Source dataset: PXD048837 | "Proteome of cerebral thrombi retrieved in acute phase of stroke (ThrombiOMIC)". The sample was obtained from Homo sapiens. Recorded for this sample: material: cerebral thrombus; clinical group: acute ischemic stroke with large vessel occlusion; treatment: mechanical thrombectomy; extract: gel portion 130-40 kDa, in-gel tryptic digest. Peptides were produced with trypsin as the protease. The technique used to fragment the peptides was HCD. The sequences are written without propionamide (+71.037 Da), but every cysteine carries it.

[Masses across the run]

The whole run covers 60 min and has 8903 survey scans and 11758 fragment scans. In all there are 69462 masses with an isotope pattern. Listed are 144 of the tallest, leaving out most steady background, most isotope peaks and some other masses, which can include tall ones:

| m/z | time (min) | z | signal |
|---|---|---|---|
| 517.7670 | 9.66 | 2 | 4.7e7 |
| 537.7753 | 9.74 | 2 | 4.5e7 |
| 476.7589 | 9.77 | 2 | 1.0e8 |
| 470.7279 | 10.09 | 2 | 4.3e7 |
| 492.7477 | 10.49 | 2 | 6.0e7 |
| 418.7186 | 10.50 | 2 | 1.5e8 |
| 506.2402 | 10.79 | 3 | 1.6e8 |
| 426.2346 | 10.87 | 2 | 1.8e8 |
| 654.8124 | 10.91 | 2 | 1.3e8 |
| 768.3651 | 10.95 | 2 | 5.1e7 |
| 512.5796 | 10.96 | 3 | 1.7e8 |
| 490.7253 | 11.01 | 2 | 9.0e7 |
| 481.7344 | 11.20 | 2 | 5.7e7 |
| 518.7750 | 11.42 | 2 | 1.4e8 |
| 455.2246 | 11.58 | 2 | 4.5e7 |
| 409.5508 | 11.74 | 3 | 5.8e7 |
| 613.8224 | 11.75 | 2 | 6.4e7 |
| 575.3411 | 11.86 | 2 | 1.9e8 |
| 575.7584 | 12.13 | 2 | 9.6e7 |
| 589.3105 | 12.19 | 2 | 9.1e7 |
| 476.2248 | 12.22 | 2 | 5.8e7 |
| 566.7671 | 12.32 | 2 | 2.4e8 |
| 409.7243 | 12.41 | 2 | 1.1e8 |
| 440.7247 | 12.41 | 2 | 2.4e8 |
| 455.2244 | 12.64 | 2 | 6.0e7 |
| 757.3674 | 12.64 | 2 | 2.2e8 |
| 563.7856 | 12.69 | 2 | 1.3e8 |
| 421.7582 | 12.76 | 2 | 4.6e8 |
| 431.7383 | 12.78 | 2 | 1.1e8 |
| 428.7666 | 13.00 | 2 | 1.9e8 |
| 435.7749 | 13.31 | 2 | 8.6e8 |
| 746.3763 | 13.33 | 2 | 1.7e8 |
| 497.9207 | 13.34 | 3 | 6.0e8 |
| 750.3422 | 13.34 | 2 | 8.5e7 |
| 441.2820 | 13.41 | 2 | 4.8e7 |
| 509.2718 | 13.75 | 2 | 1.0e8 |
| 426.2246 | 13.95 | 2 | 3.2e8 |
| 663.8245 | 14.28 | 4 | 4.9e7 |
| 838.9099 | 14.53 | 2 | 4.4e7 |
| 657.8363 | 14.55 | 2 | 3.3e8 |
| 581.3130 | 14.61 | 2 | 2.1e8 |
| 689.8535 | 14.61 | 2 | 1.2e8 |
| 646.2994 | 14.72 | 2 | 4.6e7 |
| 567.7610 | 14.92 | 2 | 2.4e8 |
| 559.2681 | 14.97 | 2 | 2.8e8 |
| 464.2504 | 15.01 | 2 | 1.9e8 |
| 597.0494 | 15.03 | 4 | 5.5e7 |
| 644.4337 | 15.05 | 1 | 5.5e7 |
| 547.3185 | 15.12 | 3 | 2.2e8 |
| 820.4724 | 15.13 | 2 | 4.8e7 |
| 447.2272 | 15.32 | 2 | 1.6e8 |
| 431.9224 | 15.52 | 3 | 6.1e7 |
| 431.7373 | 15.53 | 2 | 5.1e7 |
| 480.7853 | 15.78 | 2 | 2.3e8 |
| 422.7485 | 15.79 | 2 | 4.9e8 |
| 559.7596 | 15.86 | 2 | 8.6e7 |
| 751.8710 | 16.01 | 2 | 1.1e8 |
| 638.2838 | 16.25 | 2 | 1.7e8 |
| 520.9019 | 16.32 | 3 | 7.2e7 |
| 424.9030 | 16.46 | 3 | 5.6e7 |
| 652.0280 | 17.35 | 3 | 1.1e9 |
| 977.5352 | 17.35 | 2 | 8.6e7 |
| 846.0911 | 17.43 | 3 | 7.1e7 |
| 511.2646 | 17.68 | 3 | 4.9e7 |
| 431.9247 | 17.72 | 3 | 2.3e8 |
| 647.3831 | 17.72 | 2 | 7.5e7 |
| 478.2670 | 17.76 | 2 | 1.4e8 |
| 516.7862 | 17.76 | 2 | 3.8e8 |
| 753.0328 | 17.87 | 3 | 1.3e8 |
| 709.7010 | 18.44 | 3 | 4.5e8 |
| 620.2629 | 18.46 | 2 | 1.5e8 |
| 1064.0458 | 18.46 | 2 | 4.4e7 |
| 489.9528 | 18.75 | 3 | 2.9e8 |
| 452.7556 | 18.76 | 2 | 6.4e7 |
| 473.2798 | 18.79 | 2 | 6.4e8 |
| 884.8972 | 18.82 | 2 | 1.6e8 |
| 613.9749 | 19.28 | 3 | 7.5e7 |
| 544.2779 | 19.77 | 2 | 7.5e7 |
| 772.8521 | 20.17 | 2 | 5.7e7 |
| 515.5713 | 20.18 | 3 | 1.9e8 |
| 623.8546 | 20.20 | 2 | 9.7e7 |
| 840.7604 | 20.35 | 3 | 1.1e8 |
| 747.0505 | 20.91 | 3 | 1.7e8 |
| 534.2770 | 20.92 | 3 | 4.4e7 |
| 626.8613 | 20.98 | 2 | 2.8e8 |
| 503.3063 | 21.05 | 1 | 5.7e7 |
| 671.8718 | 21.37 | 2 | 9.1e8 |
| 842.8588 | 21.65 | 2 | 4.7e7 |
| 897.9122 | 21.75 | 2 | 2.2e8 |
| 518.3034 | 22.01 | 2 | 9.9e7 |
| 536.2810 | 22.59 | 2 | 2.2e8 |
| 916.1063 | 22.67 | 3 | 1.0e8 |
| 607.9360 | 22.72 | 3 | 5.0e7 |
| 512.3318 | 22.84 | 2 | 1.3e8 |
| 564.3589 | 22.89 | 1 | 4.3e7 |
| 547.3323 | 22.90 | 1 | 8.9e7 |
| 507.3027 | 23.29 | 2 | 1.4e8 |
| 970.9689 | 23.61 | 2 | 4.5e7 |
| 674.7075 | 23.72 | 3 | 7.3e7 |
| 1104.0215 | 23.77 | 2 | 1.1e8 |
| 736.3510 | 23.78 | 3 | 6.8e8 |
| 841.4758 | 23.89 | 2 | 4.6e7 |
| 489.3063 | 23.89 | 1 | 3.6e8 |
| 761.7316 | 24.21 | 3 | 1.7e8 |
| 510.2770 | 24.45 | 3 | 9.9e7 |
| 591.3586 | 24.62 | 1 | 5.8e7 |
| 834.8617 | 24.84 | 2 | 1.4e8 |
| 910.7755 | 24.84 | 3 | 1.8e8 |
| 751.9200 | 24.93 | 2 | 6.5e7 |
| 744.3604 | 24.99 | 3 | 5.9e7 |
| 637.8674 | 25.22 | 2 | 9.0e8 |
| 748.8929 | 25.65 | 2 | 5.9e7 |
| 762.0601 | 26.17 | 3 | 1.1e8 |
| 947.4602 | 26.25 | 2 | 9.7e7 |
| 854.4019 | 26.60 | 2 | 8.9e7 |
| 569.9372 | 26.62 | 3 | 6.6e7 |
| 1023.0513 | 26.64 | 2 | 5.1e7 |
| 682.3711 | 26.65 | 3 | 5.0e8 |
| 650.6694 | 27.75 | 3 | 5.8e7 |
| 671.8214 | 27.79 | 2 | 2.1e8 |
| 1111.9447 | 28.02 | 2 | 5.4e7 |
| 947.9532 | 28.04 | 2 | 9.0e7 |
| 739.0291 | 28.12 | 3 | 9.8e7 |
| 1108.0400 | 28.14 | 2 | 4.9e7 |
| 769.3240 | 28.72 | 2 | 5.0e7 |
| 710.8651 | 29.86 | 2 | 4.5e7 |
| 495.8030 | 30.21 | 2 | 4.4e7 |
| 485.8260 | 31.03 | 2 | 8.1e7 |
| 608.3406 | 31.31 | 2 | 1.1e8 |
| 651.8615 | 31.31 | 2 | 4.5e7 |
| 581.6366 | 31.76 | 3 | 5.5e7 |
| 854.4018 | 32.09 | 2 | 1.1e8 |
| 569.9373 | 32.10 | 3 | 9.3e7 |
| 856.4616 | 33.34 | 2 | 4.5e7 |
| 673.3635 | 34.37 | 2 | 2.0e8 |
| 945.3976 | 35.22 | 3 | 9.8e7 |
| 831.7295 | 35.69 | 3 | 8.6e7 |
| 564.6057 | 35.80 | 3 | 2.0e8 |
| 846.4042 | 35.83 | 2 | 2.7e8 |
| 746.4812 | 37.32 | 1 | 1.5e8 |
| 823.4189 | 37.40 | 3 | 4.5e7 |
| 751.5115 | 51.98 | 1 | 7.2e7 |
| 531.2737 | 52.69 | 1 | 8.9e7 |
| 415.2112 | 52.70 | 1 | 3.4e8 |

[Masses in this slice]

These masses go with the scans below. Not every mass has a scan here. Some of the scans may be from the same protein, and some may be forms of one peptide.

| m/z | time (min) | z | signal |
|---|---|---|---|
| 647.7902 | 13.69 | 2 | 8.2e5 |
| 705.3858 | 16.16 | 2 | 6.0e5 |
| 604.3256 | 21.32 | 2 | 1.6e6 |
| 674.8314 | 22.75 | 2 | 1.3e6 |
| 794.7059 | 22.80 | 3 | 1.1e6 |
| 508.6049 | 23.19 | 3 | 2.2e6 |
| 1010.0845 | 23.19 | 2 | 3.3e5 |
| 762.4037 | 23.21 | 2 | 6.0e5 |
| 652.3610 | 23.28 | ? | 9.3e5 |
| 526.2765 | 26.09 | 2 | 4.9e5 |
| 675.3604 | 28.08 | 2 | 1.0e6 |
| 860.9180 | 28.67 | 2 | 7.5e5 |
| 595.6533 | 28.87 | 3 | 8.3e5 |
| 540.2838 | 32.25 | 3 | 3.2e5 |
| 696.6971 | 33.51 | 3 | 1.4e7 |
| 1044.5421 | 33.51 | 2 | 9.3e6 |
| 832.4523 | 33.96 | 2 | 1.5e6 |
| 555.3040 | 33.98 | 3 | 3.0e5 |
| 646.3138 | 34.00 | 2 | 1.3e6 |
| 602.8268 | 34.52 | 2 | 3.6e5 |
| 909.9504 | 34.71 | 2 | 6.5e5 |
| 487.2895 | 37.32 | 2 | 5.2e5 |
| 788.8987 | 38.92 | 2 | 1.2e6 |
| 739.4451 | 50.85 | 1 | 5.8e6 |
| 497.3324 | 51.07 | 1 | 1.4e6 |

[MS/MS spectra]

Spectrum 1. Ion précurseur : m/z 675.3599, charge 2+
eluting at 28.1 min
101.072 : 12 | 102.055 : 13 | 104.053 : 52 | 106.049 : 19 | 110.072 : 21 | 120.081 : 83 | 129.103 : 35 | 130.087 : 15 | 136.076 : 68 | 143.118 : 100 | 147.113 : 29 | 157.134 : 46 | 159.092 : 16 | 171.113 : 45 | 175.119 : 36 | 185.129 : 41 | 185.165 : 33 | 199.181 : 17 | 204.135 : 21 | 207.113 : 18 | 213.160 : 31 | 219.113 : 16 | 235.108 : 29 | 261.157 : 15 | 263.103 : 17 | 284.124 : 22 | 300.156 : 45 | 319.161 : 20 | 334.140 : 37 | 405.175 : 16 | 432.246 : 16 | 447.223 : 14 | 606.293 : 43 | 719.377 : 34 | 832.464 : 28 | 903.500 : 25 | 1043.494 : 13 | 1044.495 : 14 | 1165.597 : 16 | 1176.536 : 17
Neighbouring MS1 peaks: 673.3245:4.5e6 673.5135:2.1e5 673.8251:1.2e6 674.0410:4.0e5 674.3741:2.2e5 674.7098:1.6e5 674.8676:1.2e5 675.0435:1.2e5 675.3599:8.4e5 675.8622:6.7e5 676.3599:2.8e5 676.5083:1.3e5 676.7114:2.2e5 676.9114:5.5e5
Possible identities:
- LADFALLCLDGK (confidence 99%)
Ion assignments:
  147.113 y1 +K
  204.135 y2 +G
  319.161 y3 +D
  432.246 y4 +L
  606.293 y5 +C
  719.377 y6 +L
  832.464 y7 +L
  903.500 y8 +A
  1165.597 y10 +DF
  185.129 b2 +LA
  300.156 b3 +D
  447.223 b4 +F
  129.103 y1-18
  130.087 y1-17
  157.134 a2
  334.140 ADF internal
  405.175 ADFA internal
  120.081 F immonium

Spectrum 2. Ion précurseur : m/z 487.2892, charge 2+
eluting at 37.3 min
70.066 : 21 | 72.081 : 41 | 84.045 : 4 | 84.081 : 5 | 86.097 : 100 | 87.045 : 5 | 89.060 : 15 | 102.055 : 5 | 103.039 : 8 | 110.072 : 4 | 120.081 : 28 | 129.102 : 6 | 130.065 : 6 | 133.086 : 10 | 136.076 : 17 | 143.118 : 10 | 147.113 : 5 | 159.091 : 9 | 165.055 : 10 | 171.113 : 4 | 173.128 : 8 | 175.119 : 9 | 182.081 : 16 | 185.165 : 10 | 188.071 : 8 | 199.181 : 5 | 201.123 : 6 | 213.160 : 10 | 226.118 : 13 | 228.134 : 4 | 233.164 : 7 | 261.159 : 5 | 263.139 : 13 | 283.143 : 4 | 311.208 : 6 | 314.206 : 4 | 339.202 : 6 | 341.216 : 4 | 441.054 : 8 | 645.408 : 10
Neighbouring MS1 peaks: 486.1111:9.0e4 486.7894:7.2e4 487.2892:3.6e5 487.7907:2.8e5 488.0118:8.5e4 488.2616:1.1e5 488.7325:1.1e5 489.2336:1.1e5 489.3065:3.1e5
Possible identities:
- GLLGLPGALY (confidence 55%)
Ion assignments:
  182.081 y1 +Y
  171.113 b2 +GL
  341.216 b4 +LG
  143.118 a2
  226.118 PGA internal
  339.202 LPGA internal
  70.066 P immonium
  86.097 L/I immonium
  136.076 Y immonium

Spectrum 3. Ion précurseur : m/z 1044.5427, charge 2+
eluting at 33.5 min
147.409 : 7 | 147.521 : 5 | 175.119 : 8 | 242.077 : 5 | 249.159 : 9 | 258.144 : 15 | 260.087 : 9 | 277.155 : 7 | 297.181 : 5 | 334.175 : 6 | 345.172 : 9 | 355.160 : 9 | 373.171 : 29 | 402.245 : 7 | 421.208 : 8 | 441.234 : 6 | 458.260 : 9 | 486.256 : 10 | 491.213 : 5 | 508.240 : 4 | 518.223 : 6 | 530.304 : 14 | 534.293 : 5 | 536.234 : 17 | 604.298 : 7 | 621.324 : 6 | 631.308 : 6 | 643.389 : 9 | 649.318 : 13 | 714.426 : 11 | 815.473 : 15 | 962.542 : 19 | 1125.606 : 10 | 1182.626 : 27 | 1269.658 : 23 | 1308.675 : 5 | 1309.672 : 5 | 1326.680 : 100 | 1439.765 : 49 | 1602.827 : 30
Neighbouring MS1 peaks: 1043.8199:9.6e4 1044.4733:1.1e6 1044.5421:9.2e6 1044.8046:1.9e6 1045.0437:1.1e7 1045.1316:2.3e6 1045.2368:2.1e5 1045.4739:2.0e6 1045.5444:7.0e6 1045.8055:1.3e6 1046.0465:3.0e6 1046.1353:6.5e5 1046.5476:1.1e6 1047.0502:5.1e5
Possible identities:
- IDSGLYLGSGYFTAIQNLR (confidence 99%)
Ion assignments:
  175.119 y1 +R
  402.245 y3 +NL
  530.304 y4 +Q
  643.389 y5 +I
  714.426 y6 +A
  815.473 y7 +T
  962.542 y8 +F
  1125.606 y9 +Y
  1182.626 y10 +G
  1269.658 y11 +S
  1326.680 y12 +G
  1439.765 y13 +L
  1602.827 y14 +Y
  373.171 b4
  486.256 b5 +L
  649.318 b6 +Y
  1308.675 y12-18
  355.160 b4-18
  631.308 b6-18
  458.260 a5
  621.324 a6
  242.077 DSG-18 internal
  249.159 LY-28 internal
  258.144 SGL internal
  260.087 DSG internal
  277.155 LY internal
  334.175 GLY internal
  421.208 SGLY internal
  1309.672 y12-18 13C

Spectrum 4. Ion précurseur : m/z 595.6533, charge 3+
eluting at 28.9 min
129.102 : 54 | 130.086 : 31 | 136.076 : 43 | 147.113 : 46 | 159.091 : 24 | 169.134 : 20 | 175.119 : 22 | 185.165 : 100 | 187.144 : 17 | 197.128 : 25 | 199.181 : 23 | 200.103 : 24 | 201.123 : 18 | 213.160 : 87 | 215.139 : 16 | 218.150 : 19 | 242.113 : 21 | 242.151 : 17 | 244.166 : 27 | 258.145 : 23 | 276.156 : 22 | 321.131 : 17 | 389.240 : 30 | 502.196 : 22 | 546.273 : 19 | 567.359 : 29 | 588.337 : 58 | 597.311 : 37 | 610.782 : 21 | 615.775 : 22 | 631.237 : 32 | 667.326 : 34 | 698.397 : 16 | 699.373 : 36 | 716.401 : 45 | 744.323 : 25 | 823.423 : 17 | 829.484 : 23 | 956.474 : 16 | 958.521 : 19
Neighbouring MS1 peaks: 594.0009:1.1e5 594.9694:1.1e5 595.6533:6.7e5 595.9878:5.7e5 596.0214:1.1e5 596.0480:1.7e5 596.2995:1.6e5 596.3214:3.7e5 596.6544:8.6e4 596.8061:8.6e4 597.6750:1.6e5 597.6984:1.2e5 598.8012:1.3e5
Possible identities:
- LVLPSGMEELQAQLEK (confidence 99%)
Ion assignments:
  147.113 y1 +K
  276.156 y2 +E
  389.240 y3 +L
  588.337 y5 +AQ
  716.401 y6 +Q
  829.484 y7 +L
  958.521 y8 +E
  213.160 b2 +LV
  567.359 b6
  698.397 b7 +M
  956.474 b9 +EE
  129.102 y1-18
  130.086 y1-17
  258.145 y2-18
  699.373 y6-17
  185.165 a2
  200.103 QA internal
  242.113 PSG internal
  242.151 LQ internal
  502.196 PSGME internal
  631.237 PSGMEE internal

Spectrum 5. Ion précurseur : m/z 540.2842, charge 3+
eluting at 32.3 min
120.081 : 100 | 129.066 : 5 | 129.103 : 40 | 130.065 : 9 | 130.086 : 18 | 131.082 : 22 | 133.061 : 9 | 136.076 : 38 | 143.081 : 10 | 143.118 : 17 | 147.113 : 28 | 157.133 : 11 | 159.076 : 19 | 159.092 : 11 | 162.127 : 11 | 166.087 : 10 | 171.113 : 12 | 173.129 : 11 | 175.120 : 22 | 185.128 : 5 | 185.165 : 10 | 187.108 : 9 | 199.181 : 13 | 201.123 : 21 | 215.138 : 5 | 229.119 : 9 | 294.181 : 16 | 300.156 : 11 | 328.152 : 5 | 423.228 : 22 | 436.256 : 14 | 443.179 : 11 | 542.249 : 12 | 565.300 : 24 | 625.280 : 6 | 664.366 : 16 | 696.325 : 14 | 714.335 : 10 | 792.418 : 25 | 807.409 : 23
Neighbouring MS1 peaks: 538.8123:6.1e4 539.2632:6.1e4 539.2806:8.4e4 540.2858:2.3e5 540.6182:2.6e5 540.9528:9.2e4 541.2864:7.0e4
Possible identities:
- DPTEVTAIGAVEAAFK (confidence 99%)
Ion assignments:
  147.113 y1 +K
  294.181 y2 +F
  436.256 y4 +AA
  565.300 y5 +E
  664.366 y6 +V
  792.418 y8 +GA
  443.179 b4
  542.249 b5 +V
  714.335 b7 +TA
  129.103 y1-18
  130.086 y1-17
  625.280 b6-18
  696.325 b7-18
  129.066 GA internal
  143.081 AA internal
  143.118 IG-28 internal
  157.133 AI-28 internal
  171.113 IG internal
  173.129 VT-28 internal
  185.128 AI internal
  201.123 VT internal
  229.119 EV internal
  300.156 AVE internal
  328.152 PTE internal
  120.081 F immonium

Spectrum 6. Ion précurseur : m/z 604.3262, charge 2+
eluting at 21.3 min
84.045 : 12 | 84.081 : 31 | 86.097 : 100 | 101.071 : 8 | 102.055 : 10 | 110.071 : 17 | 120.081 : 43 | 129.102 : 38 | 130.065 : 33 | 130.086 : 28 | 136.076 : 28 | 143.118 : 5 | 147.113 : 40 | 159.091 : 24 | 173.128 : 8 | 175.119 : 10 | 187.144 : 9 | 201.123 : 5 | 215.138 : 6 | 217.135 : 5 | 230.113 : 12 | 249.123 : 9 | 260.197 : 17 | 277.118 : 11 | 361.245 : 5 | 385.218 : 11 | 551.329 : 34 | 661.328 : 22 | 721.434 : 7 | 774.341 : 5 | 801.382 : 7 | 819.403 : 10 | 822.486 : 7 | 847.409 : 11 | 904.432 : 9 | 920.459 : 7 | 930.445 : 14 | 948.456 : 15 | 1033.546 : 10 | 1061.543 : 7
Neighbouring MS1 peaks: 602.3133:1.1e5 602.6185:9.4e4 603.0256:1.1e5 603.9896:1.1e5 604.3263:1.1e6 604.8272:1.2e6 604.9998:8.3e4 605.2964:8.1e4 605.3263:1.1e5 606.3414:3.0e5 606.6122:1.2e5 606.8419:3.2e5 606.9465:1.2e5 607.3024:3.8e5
Possible identities:
- RLDFEWTLK (confidence 99%)
Ion assignments:
  147.113 y1 +K
  260.197 y2 +L
  361.245 y3 +T
  385.218 b3 +RLD
  661.328 b5 +FE
  847.409 b6 +W
  948.456 b7 +T
  1061.543 b8 +L
  129.102 y1-18
  130.086 y1-17
  920.459 y7-18
  930.445 b7-18
  1033.546 a8
  187.144 TL-28 internal
  215.138 TL internal
  249.123 FE-28 internal
  277.118 FE internal
  84.045 E-18 immonium
  84.081 K-17 immonium
  86.097 L/I immonium
  102.055 E immonium
  120.081 F immonium
  159.091 W immonium

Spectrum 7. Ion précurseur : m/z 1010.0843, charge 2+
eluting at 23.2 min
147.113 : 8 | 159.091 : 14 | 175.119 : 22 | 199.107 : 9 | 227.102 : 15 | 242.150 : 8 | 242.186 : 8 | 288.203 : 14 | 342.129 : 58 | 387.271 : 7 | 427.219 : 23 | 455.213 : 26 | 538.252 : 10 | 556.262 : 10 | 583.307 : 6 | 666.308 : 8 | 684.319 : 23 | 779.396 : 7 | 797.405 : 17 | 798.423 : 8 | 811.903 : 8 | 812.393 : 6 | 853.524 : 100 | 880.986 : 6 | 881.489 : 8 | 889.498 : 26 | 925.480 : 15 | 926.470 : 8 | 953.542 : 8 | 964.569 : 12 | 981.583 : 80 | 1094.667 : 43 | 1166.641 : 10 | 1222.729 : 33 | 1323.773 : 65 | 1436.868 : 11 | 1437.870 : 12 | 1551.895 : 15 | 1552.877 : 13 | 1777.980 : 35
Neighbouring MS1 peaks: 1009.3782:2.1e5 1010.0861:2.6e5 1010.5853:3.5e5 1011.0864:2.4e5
Possible identities:
- LKPEDITQIQPQQLVLR (confidence 99%)
Ion assignments:
  175.119 y1 +R
  288.203 y2 +L
  387.271 y3 +V
  853.524 y7
  981.583 y8 +Q
  1094.667 y9 +I
  1222.729 y10 +Q
  1323.773 y11 +T
  1436.868 y12 +I
  1551.895 y13 +D
  1777.980 y15 +PE
  889.498 y15^2
  953.542 y16^2 +K
  242.186 b2 +LK
  583.307 b5 +PED
  1166.641 b10
  880.986 y15-17^2
  199.107 PE-28 internal
  227.102 PE internal
  242.150 QI internal
  342.129 PED internal
  455.213 PEDI internal
  556.262 PEDIT internal
  684.319 PEDITQ internal
  881.489 y15-17^2 13C
  1437.870 y12 13C

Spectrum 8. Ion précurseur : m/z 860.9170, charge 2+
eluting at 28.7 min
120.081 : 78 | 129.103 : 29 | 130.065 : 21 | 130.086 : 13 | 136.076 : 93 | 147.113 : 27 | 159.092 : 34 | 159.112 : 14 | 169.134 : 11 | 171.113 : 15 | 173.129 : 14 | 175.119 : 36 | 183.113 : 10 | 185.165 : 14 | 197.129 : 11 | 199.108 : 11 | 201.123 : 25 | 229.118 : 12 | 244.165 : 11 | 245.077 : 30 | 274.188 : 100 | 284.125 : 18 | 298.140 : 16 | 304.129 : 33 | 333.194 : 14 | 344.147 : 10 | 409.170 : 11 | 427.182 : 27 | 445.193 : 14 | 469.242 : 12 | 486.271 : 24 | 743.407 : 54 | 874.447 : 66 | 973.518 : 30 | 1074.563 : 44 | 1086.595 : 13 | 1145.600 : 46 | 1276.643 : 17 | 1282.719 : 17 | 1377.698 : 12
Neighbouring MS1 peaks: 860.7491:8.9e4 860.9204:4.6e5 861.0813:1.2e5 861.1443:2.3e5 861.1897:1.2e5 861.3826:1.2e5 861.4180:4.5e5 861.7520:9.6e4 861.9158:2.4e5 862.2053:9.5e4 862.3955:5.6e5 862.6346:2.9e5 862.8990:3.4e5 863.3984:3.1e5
Possible identities:
- EDVTMATVMGSLPDVR (confidence 99%)
Ion assignments:
  175.119 y1 +R
  274.188 y2 +V
  486.271 y4 +PD
  743.407 y7 +GSL
  874.447 y8 +M
  973.518 y9 +V
  1074.563 y10 +T
  1145.600 y11 +A
  1276.643 y12 +M
  1377.698 y13 +T
  245.077 b2 +ED
  344.147 b3 +V
  445.193 b4 +T
  469.242 y4-17
  427.182 b4-18
  173.129 VT-28 internal
  183.113 VT-18 internal
  201.123 VT internal

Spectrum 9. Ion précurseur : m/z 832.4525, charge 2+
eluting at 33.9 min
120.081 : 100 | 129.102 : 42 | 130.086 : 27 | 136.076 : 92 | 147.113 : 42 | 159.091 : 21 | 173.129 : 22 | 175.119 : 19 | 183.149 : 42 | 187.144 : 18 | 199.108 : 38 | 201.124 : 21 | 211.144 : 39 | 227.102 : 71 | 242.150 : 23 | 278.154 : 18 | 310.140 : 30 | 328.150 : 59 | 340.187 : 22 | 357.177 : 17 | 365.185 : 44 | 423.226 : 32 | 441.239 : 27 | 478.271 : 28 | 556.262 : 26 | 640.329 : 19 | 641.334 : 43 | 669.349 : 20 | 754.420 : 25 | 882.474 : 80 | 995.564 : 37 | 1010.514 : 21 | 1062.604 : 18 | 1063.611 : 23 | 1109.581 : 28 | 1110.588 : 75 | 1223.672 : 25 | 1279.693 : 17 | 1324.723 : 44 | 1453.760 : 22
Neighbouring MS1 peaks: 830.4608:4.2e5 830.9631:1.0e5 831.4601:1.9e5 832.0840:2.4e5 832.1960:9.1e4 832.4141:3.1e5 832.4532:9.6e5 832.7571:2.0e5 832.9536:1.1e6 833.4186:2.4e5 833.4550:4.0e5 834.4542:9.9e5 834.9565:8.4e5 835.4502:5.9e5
Possible identities:
- LPETIDLGALYLSMK (confidence 99%)
Ion assignments:
  147.113 y1 +K
  278.154 y2 +M
  365.185 y3 +S
  478.271 y4 +L
  641.334 y5 +Y
  754.420 y6 +L
  882.474 y8 +GA
  995.564 y9 +L
  1110.588 y10 +D
  1223.672 y11 +I
  1324.723 y12 +T
  1453.760 y13 +E
  211.144 b2 +LP
  340.187 b3 +E
  441.239 b4 +T
  669.349 b6 +ID
  129.102 y1-18
  130.086 y1-17
  423.226 b4-18
  183.149 a2
  173.129 LS-28 internal
  199.108 PE-28 internal
  201.124 LS internal
  227.102 PE internal
  242.150 LGA internal
  310.140 PET-18 internal
  328.150 PET internal
  357.177 DLGA internal
  556.262 PETID internal
  136.076 Y immonium

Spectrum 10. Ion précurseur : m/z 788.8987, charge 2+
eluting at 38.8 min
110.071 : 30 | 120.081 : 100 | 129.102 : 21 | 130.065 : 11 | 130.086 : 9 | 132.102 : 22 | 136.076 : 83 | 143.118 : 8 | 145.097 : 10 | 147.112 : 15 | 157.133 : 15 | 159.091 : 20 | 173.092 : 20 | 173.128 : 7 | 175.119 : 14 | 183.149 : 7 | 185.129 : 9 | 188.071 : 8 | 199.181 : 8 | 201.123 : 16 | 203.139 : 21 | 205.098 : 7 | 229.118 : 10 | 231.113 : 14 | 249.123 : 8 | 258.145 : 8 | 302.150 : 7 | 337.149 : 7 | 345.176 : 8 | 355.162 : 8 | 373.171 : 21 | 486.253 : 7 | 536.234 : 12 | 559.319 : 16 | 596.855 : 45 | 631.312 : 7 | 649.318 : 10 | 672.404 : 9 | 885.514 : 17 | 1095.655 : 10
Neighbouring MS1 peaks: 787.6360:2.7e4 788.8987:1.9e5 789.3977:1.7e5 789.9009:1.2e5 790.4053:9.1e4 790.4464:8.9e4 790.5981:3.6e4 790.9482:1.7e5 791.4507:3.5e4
Relative to scan 3, this peptide measures about 511.29 Da lighter. Shared peaks include that scan's b4, b5 and b6. Shifted by that mass: scan 3's y5 to 132.102 (y1 here), y6 to 203.139 (y2 here).
Possible identities:
- IDSGLYLGSGYFTAI (confidence 90%)
Ion assignments:
  132.102 y1 +I
  203.139 y2 +A
  229.118 b2 +ID
  373.171 b4 +SG
  486.253 b5 +L
  649.318 b6 +Y
  185.129 y2-18
  355.162 b4-18
  631.312 b6-18
  201.123 a2
  345.176 a4
  145.097 TA-28 internal
  173.092 TA internal
  231.113 FT-18 internal
  249.123 FT internal
  258.145 SGL internal
  120.081 F immonium
  136.076 Y immonium

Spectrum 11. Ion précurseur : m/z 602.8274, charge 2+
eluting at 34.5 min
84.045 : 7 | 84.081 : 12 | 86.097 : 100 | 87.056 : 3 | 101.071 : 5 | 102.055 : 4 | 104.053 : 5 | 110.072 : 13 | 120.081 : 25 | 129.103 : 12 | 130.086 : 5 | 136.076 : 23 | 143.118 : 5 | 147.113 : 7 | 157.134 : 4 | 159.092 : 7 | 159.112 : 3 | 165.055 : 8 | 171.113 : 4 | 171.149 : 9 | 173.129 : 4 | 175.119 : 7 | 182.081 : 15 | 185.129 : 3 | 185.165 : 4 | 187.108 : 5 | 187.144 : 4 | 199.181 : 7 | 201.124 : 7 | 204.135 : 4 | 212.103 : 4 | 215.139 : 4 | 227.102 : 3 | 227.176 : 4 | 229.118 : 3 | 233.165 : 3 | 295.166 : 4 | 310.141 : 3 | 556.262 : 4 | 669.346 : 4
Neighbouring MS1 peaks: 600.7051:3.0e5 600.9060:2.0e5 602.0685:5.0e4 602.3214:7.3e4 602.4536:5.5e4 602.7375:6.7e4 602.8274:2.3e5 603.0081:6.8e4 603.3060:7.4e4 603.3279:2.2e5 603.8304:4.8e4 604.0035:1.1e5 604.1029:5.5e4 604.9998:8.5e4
Relative to scan 9, the neutral mass is about 459.25 Da lighter. Shared peaks include that scan's b6. Moved by the same mass: scan 9's y5 to 182.081 (y1 here), y6 to 295.166 (y2 here).
Possible identities:
- LPETIDLGALY (confidence 65%)
Ion assignments:
  182.081 y1 +Y
  295.166 y2 +L
  669.346 b6
  143.118 LG-28 internal
  157.134 AL-28 internal
  171.113 LG internal
  185.129 AL internal
  187.144 TI-28 internal
  201.124 ID-28 internal
  215.139 TI internal
  227.102 PE internal
  229.118 ID internal
  556.262 PETID internal
  84.045 E-18 immonium
  86.097 L/I immonium
  102.055 E immonium
  136.076 Y immonium

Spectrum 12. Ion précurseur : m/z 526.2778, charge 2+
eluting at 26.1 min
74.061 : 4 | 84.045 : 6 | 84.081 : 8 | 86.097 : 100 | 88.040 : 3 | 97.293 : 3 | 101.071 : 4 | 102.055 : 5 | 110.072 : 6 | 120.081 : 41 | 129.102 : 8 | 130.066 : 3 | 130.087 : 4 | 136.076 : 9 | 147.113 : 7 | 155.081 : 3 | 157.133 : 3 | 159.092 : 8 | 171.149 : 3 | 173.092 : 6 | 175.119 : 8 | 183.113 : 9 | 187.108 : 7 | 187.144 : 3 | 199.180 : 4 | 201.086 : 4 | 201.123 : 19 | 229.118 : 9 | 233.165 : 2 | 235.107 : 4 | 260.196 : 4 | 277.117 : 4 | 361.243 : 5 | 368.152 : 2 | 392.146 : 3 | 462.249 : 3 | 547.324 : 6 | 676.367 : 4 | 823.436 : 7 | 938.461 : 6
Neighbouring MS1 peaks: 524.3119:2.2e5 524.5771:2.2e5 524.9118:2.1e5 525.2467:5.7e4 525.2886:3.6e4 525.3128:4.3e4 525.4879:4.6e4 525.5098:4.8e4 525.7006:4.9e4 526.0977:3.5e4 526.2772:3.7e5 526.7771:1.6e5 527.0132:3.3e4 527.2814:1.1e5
Relative to scan 6, the neutral mass is about 156.10 Da lighter. The peaks in common include that scan's y1, y2 and y3. Shifted by that mass: that scan's b3 to 229.118 (b2 here).
Possible identities:
- LDFEWTLK (confidence 99%)
Ion assignments:
  147.113 y1 +K
  260.196 y2 +L
  361.243 y3 +T
  547.324 y4 +W
  676.367 y5 +E
  823.436 y6 +F
  938.461 y7 +D
  229.118 b2 +LD
  129.102 y1-18
  130.087 y1-17
  201.123 a2
  277.117 FE internal
  392.146 DFE internal
  74.061 T immonium
  84.045 E-18 immonium
  84.081 K-17 immonium
  86.097 L/I immonium
  88.040 D immonium
  102.055 E immonium
  120.081 F immonium
  159.092 W immonium

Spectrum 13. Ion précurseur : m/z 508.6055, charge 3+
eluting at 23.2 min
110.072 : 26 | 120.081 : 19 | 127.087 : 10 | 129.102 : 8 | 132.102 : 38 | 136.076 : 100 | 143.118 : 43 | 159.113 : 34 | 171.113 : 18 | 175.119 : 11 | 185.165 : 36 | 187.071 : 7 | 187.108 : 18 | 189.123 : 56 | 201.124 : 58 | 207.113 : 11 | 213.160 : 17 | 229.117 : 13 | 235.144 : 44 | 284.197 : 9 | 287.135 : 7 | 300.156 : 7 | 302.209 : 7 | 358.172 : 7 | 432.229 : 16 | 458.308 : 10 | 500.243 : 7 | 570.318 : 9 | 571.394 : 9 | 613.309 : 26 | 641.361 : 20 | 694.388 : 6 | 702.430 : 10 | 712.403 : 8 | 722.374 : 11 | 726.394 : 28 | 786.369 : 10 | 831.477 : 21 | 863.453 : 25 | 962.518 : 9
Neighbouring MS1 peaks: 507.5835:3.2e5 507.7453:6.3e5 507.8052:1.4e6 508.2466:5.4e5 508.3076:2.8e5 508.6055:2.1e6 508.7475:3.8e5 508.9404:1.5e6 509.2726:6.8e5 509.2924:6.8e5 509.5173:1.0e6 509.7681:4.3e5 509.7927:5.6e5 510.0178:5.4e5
Possible identities:
- YVEGIVHLFYQR (confidence 90%)
Ion assignments:
  175.119 y1 +R
  613.309 y4 +FYQ
  726.394 y5 +L
  863.453 y6 +H
  432.229 y6^2
  962.518 y7 +V
  235.144 a2
  300.156 EGI internal
  110.072 H immonium
  120.081 F immonium
  136.076 Y immonium
Probable second peptide in the scan: LVAASQAALGL, 2+, precursor 507.30. Ions: y1 132.102, y2 189.123, b2 213.160, b3 284.197, y3 302.209, b7 641.361, b8 712.403

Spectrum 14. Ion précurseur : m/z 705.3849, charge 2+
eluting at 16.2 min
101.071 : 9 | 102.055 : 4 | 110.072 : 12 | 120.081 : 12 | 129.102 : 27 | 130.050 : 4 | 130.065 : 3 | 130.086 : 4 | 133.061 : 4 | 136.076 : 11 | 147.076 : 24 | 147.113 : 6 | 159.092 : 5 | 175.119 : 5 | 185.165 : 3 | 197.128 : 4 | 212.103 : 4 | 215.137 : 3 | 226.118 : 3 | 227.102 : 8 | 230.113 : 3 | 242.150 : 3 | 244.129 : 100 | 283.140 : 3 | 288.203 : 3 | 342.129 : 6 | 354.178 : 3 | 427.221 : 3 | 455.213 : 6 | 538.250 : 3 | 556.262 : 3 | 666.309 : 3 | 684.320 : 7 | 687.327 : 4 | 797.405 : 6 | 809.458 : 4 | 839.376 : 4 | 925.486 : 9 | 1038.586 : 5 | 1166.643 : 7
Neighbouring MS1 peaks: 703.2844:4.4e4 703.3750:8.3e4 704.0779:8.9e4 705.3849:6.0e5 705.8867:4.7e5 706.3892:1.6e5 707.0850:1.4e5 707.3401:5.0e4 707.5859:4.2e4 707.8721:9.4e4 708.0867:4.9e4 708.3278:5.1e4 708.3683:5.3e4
Possible identities:
- LKPEDITQIQPQ (confidence 80%)
Ion assignments:
  147.076 y1 +Q
  244.129 y2 +P
  925.486 b8
  1038.586 b9 +I
  1166.643 b10 +Q
  130.050 y1-17
  226.118 y2-18
  227.102 y2-17
  354.178 y3-18
  809.458 y7-18
  197.128 IT-18 internal
  212.103 TQ-18 internal
  215.137 IT internal
  230.113 TQ internal
  242.150 QI internal
  342.129 PED internal
  455.213 PEDI internal
  556.262 PEDIT internal
  684.320 PEDITQ internal
  101.071 Q immonium
  102.055 E immonium

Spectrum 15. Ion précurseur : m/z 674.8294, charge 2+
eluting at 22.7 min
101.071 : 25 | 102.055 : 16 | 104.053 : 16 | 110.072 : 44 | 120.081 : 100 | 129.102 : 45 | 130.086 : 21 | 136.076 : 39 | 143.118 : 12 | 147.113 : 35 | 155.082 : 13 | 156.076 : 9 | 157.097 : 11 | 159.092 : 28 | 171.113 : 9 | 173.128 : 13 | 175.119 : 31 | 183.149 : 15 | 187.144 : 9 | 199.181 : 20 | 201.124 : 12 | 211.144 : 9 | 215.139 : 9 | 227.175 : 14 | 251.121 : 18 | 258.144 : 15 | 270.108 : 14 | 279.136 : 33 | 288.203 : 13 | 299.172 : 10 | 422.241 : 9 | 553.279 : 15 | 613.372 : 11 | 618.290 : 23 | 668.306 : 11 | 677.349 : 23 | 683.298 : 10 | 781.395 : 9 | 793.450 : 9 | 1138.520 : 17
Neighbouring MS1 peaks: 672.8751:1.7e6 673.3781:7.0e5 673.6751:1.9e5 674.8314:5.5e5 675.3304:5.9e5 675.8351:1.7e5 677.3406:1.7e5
Possible identities:
- LPGDNALDMFQK (confidence 99%)
Ion assignments:
  147.113 y1 +K
  422.241 y3 +FQ
  553.279 y4 +M
  668.306 y5 +D
  781.395 y6 +L
  1138.520 y10
  618.290 y11^2 +P
  211.144 b2 +LP
  129.102 y1-18
  130.086 y1-17
  258.144 y2-17
  183.149 a2
  270.108 PGD internal
  299.172 NAL internal
  101.071 Q immonium
  104.053 M immonium
  120.081 F immonium

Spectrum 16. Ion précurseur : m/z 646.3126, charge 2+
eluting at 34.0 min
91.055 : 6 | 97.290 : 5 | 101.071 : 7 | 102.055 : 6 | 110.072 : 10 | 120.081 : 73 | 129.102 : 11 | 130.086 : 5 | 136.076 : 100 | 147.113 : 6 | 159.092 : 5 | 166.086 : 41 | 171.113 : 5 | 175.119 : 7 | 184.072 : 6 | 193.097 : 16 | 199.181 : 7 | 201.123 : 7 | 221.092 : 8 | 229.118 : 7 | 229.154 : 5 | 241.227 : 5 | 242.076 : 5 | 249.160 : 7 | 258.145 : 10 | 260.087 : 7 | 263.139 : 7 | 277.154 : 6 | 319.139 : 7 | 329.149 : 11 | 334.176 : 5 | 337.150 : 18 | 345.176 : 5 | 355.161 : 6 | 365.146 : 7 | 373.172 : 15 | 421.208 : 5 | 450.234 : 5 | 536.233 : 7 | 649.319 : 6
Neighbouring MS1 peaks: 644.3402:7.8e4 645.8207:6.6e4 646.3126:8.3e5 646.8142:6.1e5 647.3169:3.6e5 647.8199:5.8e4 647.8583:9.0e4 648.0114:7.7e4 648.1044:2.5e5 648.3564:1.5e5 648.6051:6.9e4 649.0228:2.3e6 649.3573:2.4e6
Against scan 10, the neutral mass is about 285.17 Da lighter. Shared peaks include that scan's b2, b4 and b6.
Possible identities:
- IDSGLYLGSGYF (confidence 75%)
Ion assignments:
  166.086 y1 +F
  329.149 y2 +Y
  229.118 b2 +ID
  373.172 b4 +SG
  649.319 b6 +LY
  355.161 b4-18
  201.123 a2
  345.176 a4
  171.113 GL internal
  193.097 GY-28 internal
  221.092 GY internal
  242.076 DSG-18 internal
  249.160 LY-28 internal
  258.145 SGL internal
  260.087 DSG internal
  277.154 LY internal
  334.176 GLY internal
  365.146 GSGY internal
  421.208 SGLY internal
  120.081 F immonium
  136.076 Y immonium

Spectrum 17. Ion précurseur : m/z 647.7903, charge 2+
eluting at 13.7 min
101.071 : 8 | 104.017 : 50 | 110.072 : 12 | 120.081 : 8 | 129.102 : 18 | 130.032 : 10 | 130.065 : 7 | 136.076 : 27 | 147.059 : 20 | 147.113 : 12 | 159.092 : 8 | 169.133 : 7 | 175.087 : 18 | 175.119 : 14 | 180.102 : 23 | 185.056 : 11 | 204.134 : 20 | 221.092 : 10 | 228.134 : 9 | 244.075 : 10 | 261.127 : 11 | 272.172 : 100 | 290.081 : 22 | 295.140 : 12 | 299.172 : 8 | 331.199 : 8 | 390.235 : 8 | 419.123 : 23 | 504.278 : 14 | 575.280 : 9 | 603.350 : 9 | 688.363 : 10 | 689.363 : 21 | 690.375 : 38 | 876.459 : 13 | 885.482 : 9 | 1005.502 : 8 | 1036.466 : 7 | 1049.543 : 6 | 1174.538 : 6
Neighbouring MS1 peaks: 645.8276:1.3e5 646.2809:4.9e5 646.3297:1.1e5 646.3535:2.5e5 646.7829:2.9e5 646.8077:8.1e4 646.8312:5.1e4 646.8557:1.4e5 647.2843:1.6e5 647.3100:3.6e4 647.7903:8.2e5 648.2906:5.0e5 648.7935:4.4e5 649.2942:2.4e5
Possible identities:
- CDEWSVNSVGK (confidence 99%)
Ion assignments:
  147.113 y1 +K
  204.134 y2 +G
  390.235 y4 +SV
  504.278 y5 +N
  603.350 y6 +V
  690.375 y7 +S
  876.459 y8 +W
  1005.502 y9 +E
  290.081 b2 +CD
  419.123 b3 +E
  129.102 y1-18
  147.059 a1
  159.092 W immonium

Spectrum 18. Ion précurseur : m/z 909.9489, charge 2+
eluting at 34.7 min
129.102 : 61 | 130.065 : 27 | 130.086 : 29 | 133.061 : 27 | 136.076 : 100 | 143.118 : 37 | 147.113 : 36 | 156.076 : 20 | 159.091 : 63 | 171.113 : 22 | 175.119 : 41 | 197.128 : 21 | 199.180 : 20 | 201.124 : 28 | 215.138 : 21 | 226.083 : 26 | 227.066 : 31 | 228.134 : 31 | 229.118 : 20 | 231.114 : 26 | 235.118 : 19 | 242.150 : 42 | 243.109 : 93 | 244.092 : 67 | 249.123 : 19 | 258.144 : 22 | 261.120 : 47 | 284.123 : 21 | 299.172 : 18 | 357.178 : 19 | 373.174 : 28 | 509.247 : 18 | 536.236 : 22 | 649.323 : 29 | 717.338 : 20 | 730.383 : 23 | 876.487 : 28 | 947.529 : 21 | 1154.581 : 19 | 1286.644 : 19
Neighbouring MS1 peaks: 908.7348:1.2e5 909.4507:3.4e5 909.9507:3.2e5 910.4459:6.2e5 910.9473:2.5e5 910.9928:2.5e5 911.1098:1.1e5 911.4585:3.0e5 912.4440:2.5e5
Compared with scan 10, this peptide measures about 242.10 Da heavier. The peaks in common include that scan's b2, b4 and b6.
Possible identities:
- IDSGLYLGSGYFTAIQN (confidence 90%)
Ion assignments:
  133.061 y1 +N
  261.120 y2 +Q
  229.118 b2 +ID
  373.174 b4 +SG
  649.323 b6 +LY
  243.109 y2-18
  244.092 y2-17
  357.178 y3-17
  201.124 a2
  258.144 SGL internal
  136.076 Y immonium

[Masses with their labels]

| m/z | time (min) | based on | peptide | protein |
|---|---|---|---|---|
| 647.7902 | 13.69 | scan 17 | CDEWSVNSVGK | TF |
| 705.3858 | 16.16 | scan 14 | LKPEDITQIQPQ (uncertain) | ITGB1, if the peptide is right |
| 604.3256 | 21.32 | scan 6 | RLDFEWTLK | ALOX12 |
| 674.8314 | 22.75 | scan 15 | LPGDNALDMFQK | ALOX12 |
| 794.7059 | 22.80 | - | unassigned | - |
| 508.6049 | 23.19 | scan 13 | YVEGIVHLFYQR | ALOX12 |
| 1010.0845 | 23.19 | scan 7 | LKPEDITQIQPQQLVLR | ITGB1 |
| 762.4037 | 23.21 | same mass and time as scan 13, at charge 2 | YVEGIVHLFYQR | ALOX12 |
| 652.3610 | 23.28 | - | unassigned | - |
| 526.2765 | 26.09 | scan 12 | LDFEWTLK | ALOX12 |
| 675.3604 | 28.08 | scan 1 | LADFALLCLDGK | LTF |
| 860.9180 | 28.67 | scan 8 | EDVTMATVMGSLPDVR | ALOX12 |
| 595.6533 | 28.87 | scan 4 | LVLPSGMEELQAQLEK | ALOX12 |
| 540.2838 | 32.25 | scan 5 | DPTEVTAIGAVEAAFK | PKLR |
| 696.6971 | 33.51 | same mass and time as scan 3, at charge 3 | IDSGLYLGSGYFTAIQNLR | LTF |
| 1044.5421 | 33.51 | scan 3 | IDSGLYLGSGYFTAIQNLR | LTF |
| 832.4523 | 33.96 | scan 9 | LPETIDLGALYLSMK | PLEK |
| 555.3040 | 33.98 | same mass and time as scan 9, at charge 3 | LPETIDLGALYLSMK | PLEK |
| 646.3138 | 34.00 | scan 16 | IDSGLYLGSGYF (uncertain) | LTF, if the peptide is right |
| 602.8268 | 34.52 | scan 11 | LPETIDLGALY (uncertain) | PLEK, if the peptide is right |
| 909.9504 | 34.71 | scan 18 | IDSGLYLGSGYFTAIQN | LTF |
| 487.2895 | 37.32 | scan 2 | GLLGLPGALY (uncertain) | ALOX12, if the peptide is right |
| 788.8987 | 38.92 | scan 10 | IDSGLYLGSGYFTAI | LTF |
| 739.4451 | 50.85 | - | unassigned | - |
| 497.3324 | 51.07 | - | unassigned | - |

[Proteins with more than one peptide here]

- Scans 1, 3, 10 and 18: 4 peptides of Lactotransferrin (LTF, P02788). These scans cover residues 333-351 and 587-598 of its 710 residues. Scan 16 may belong here too.
- Scans 4, 6, 8, 12, 13 and 15: 6 peptides of Polyunsaturated fatty acid lipoxygenase ALOX12 (ALOX12, P18054). These scans cover residues 115-126, 171-179, 251-266, 474-485 and 570-585 of its 663 residues. Scan 2 may belong here too.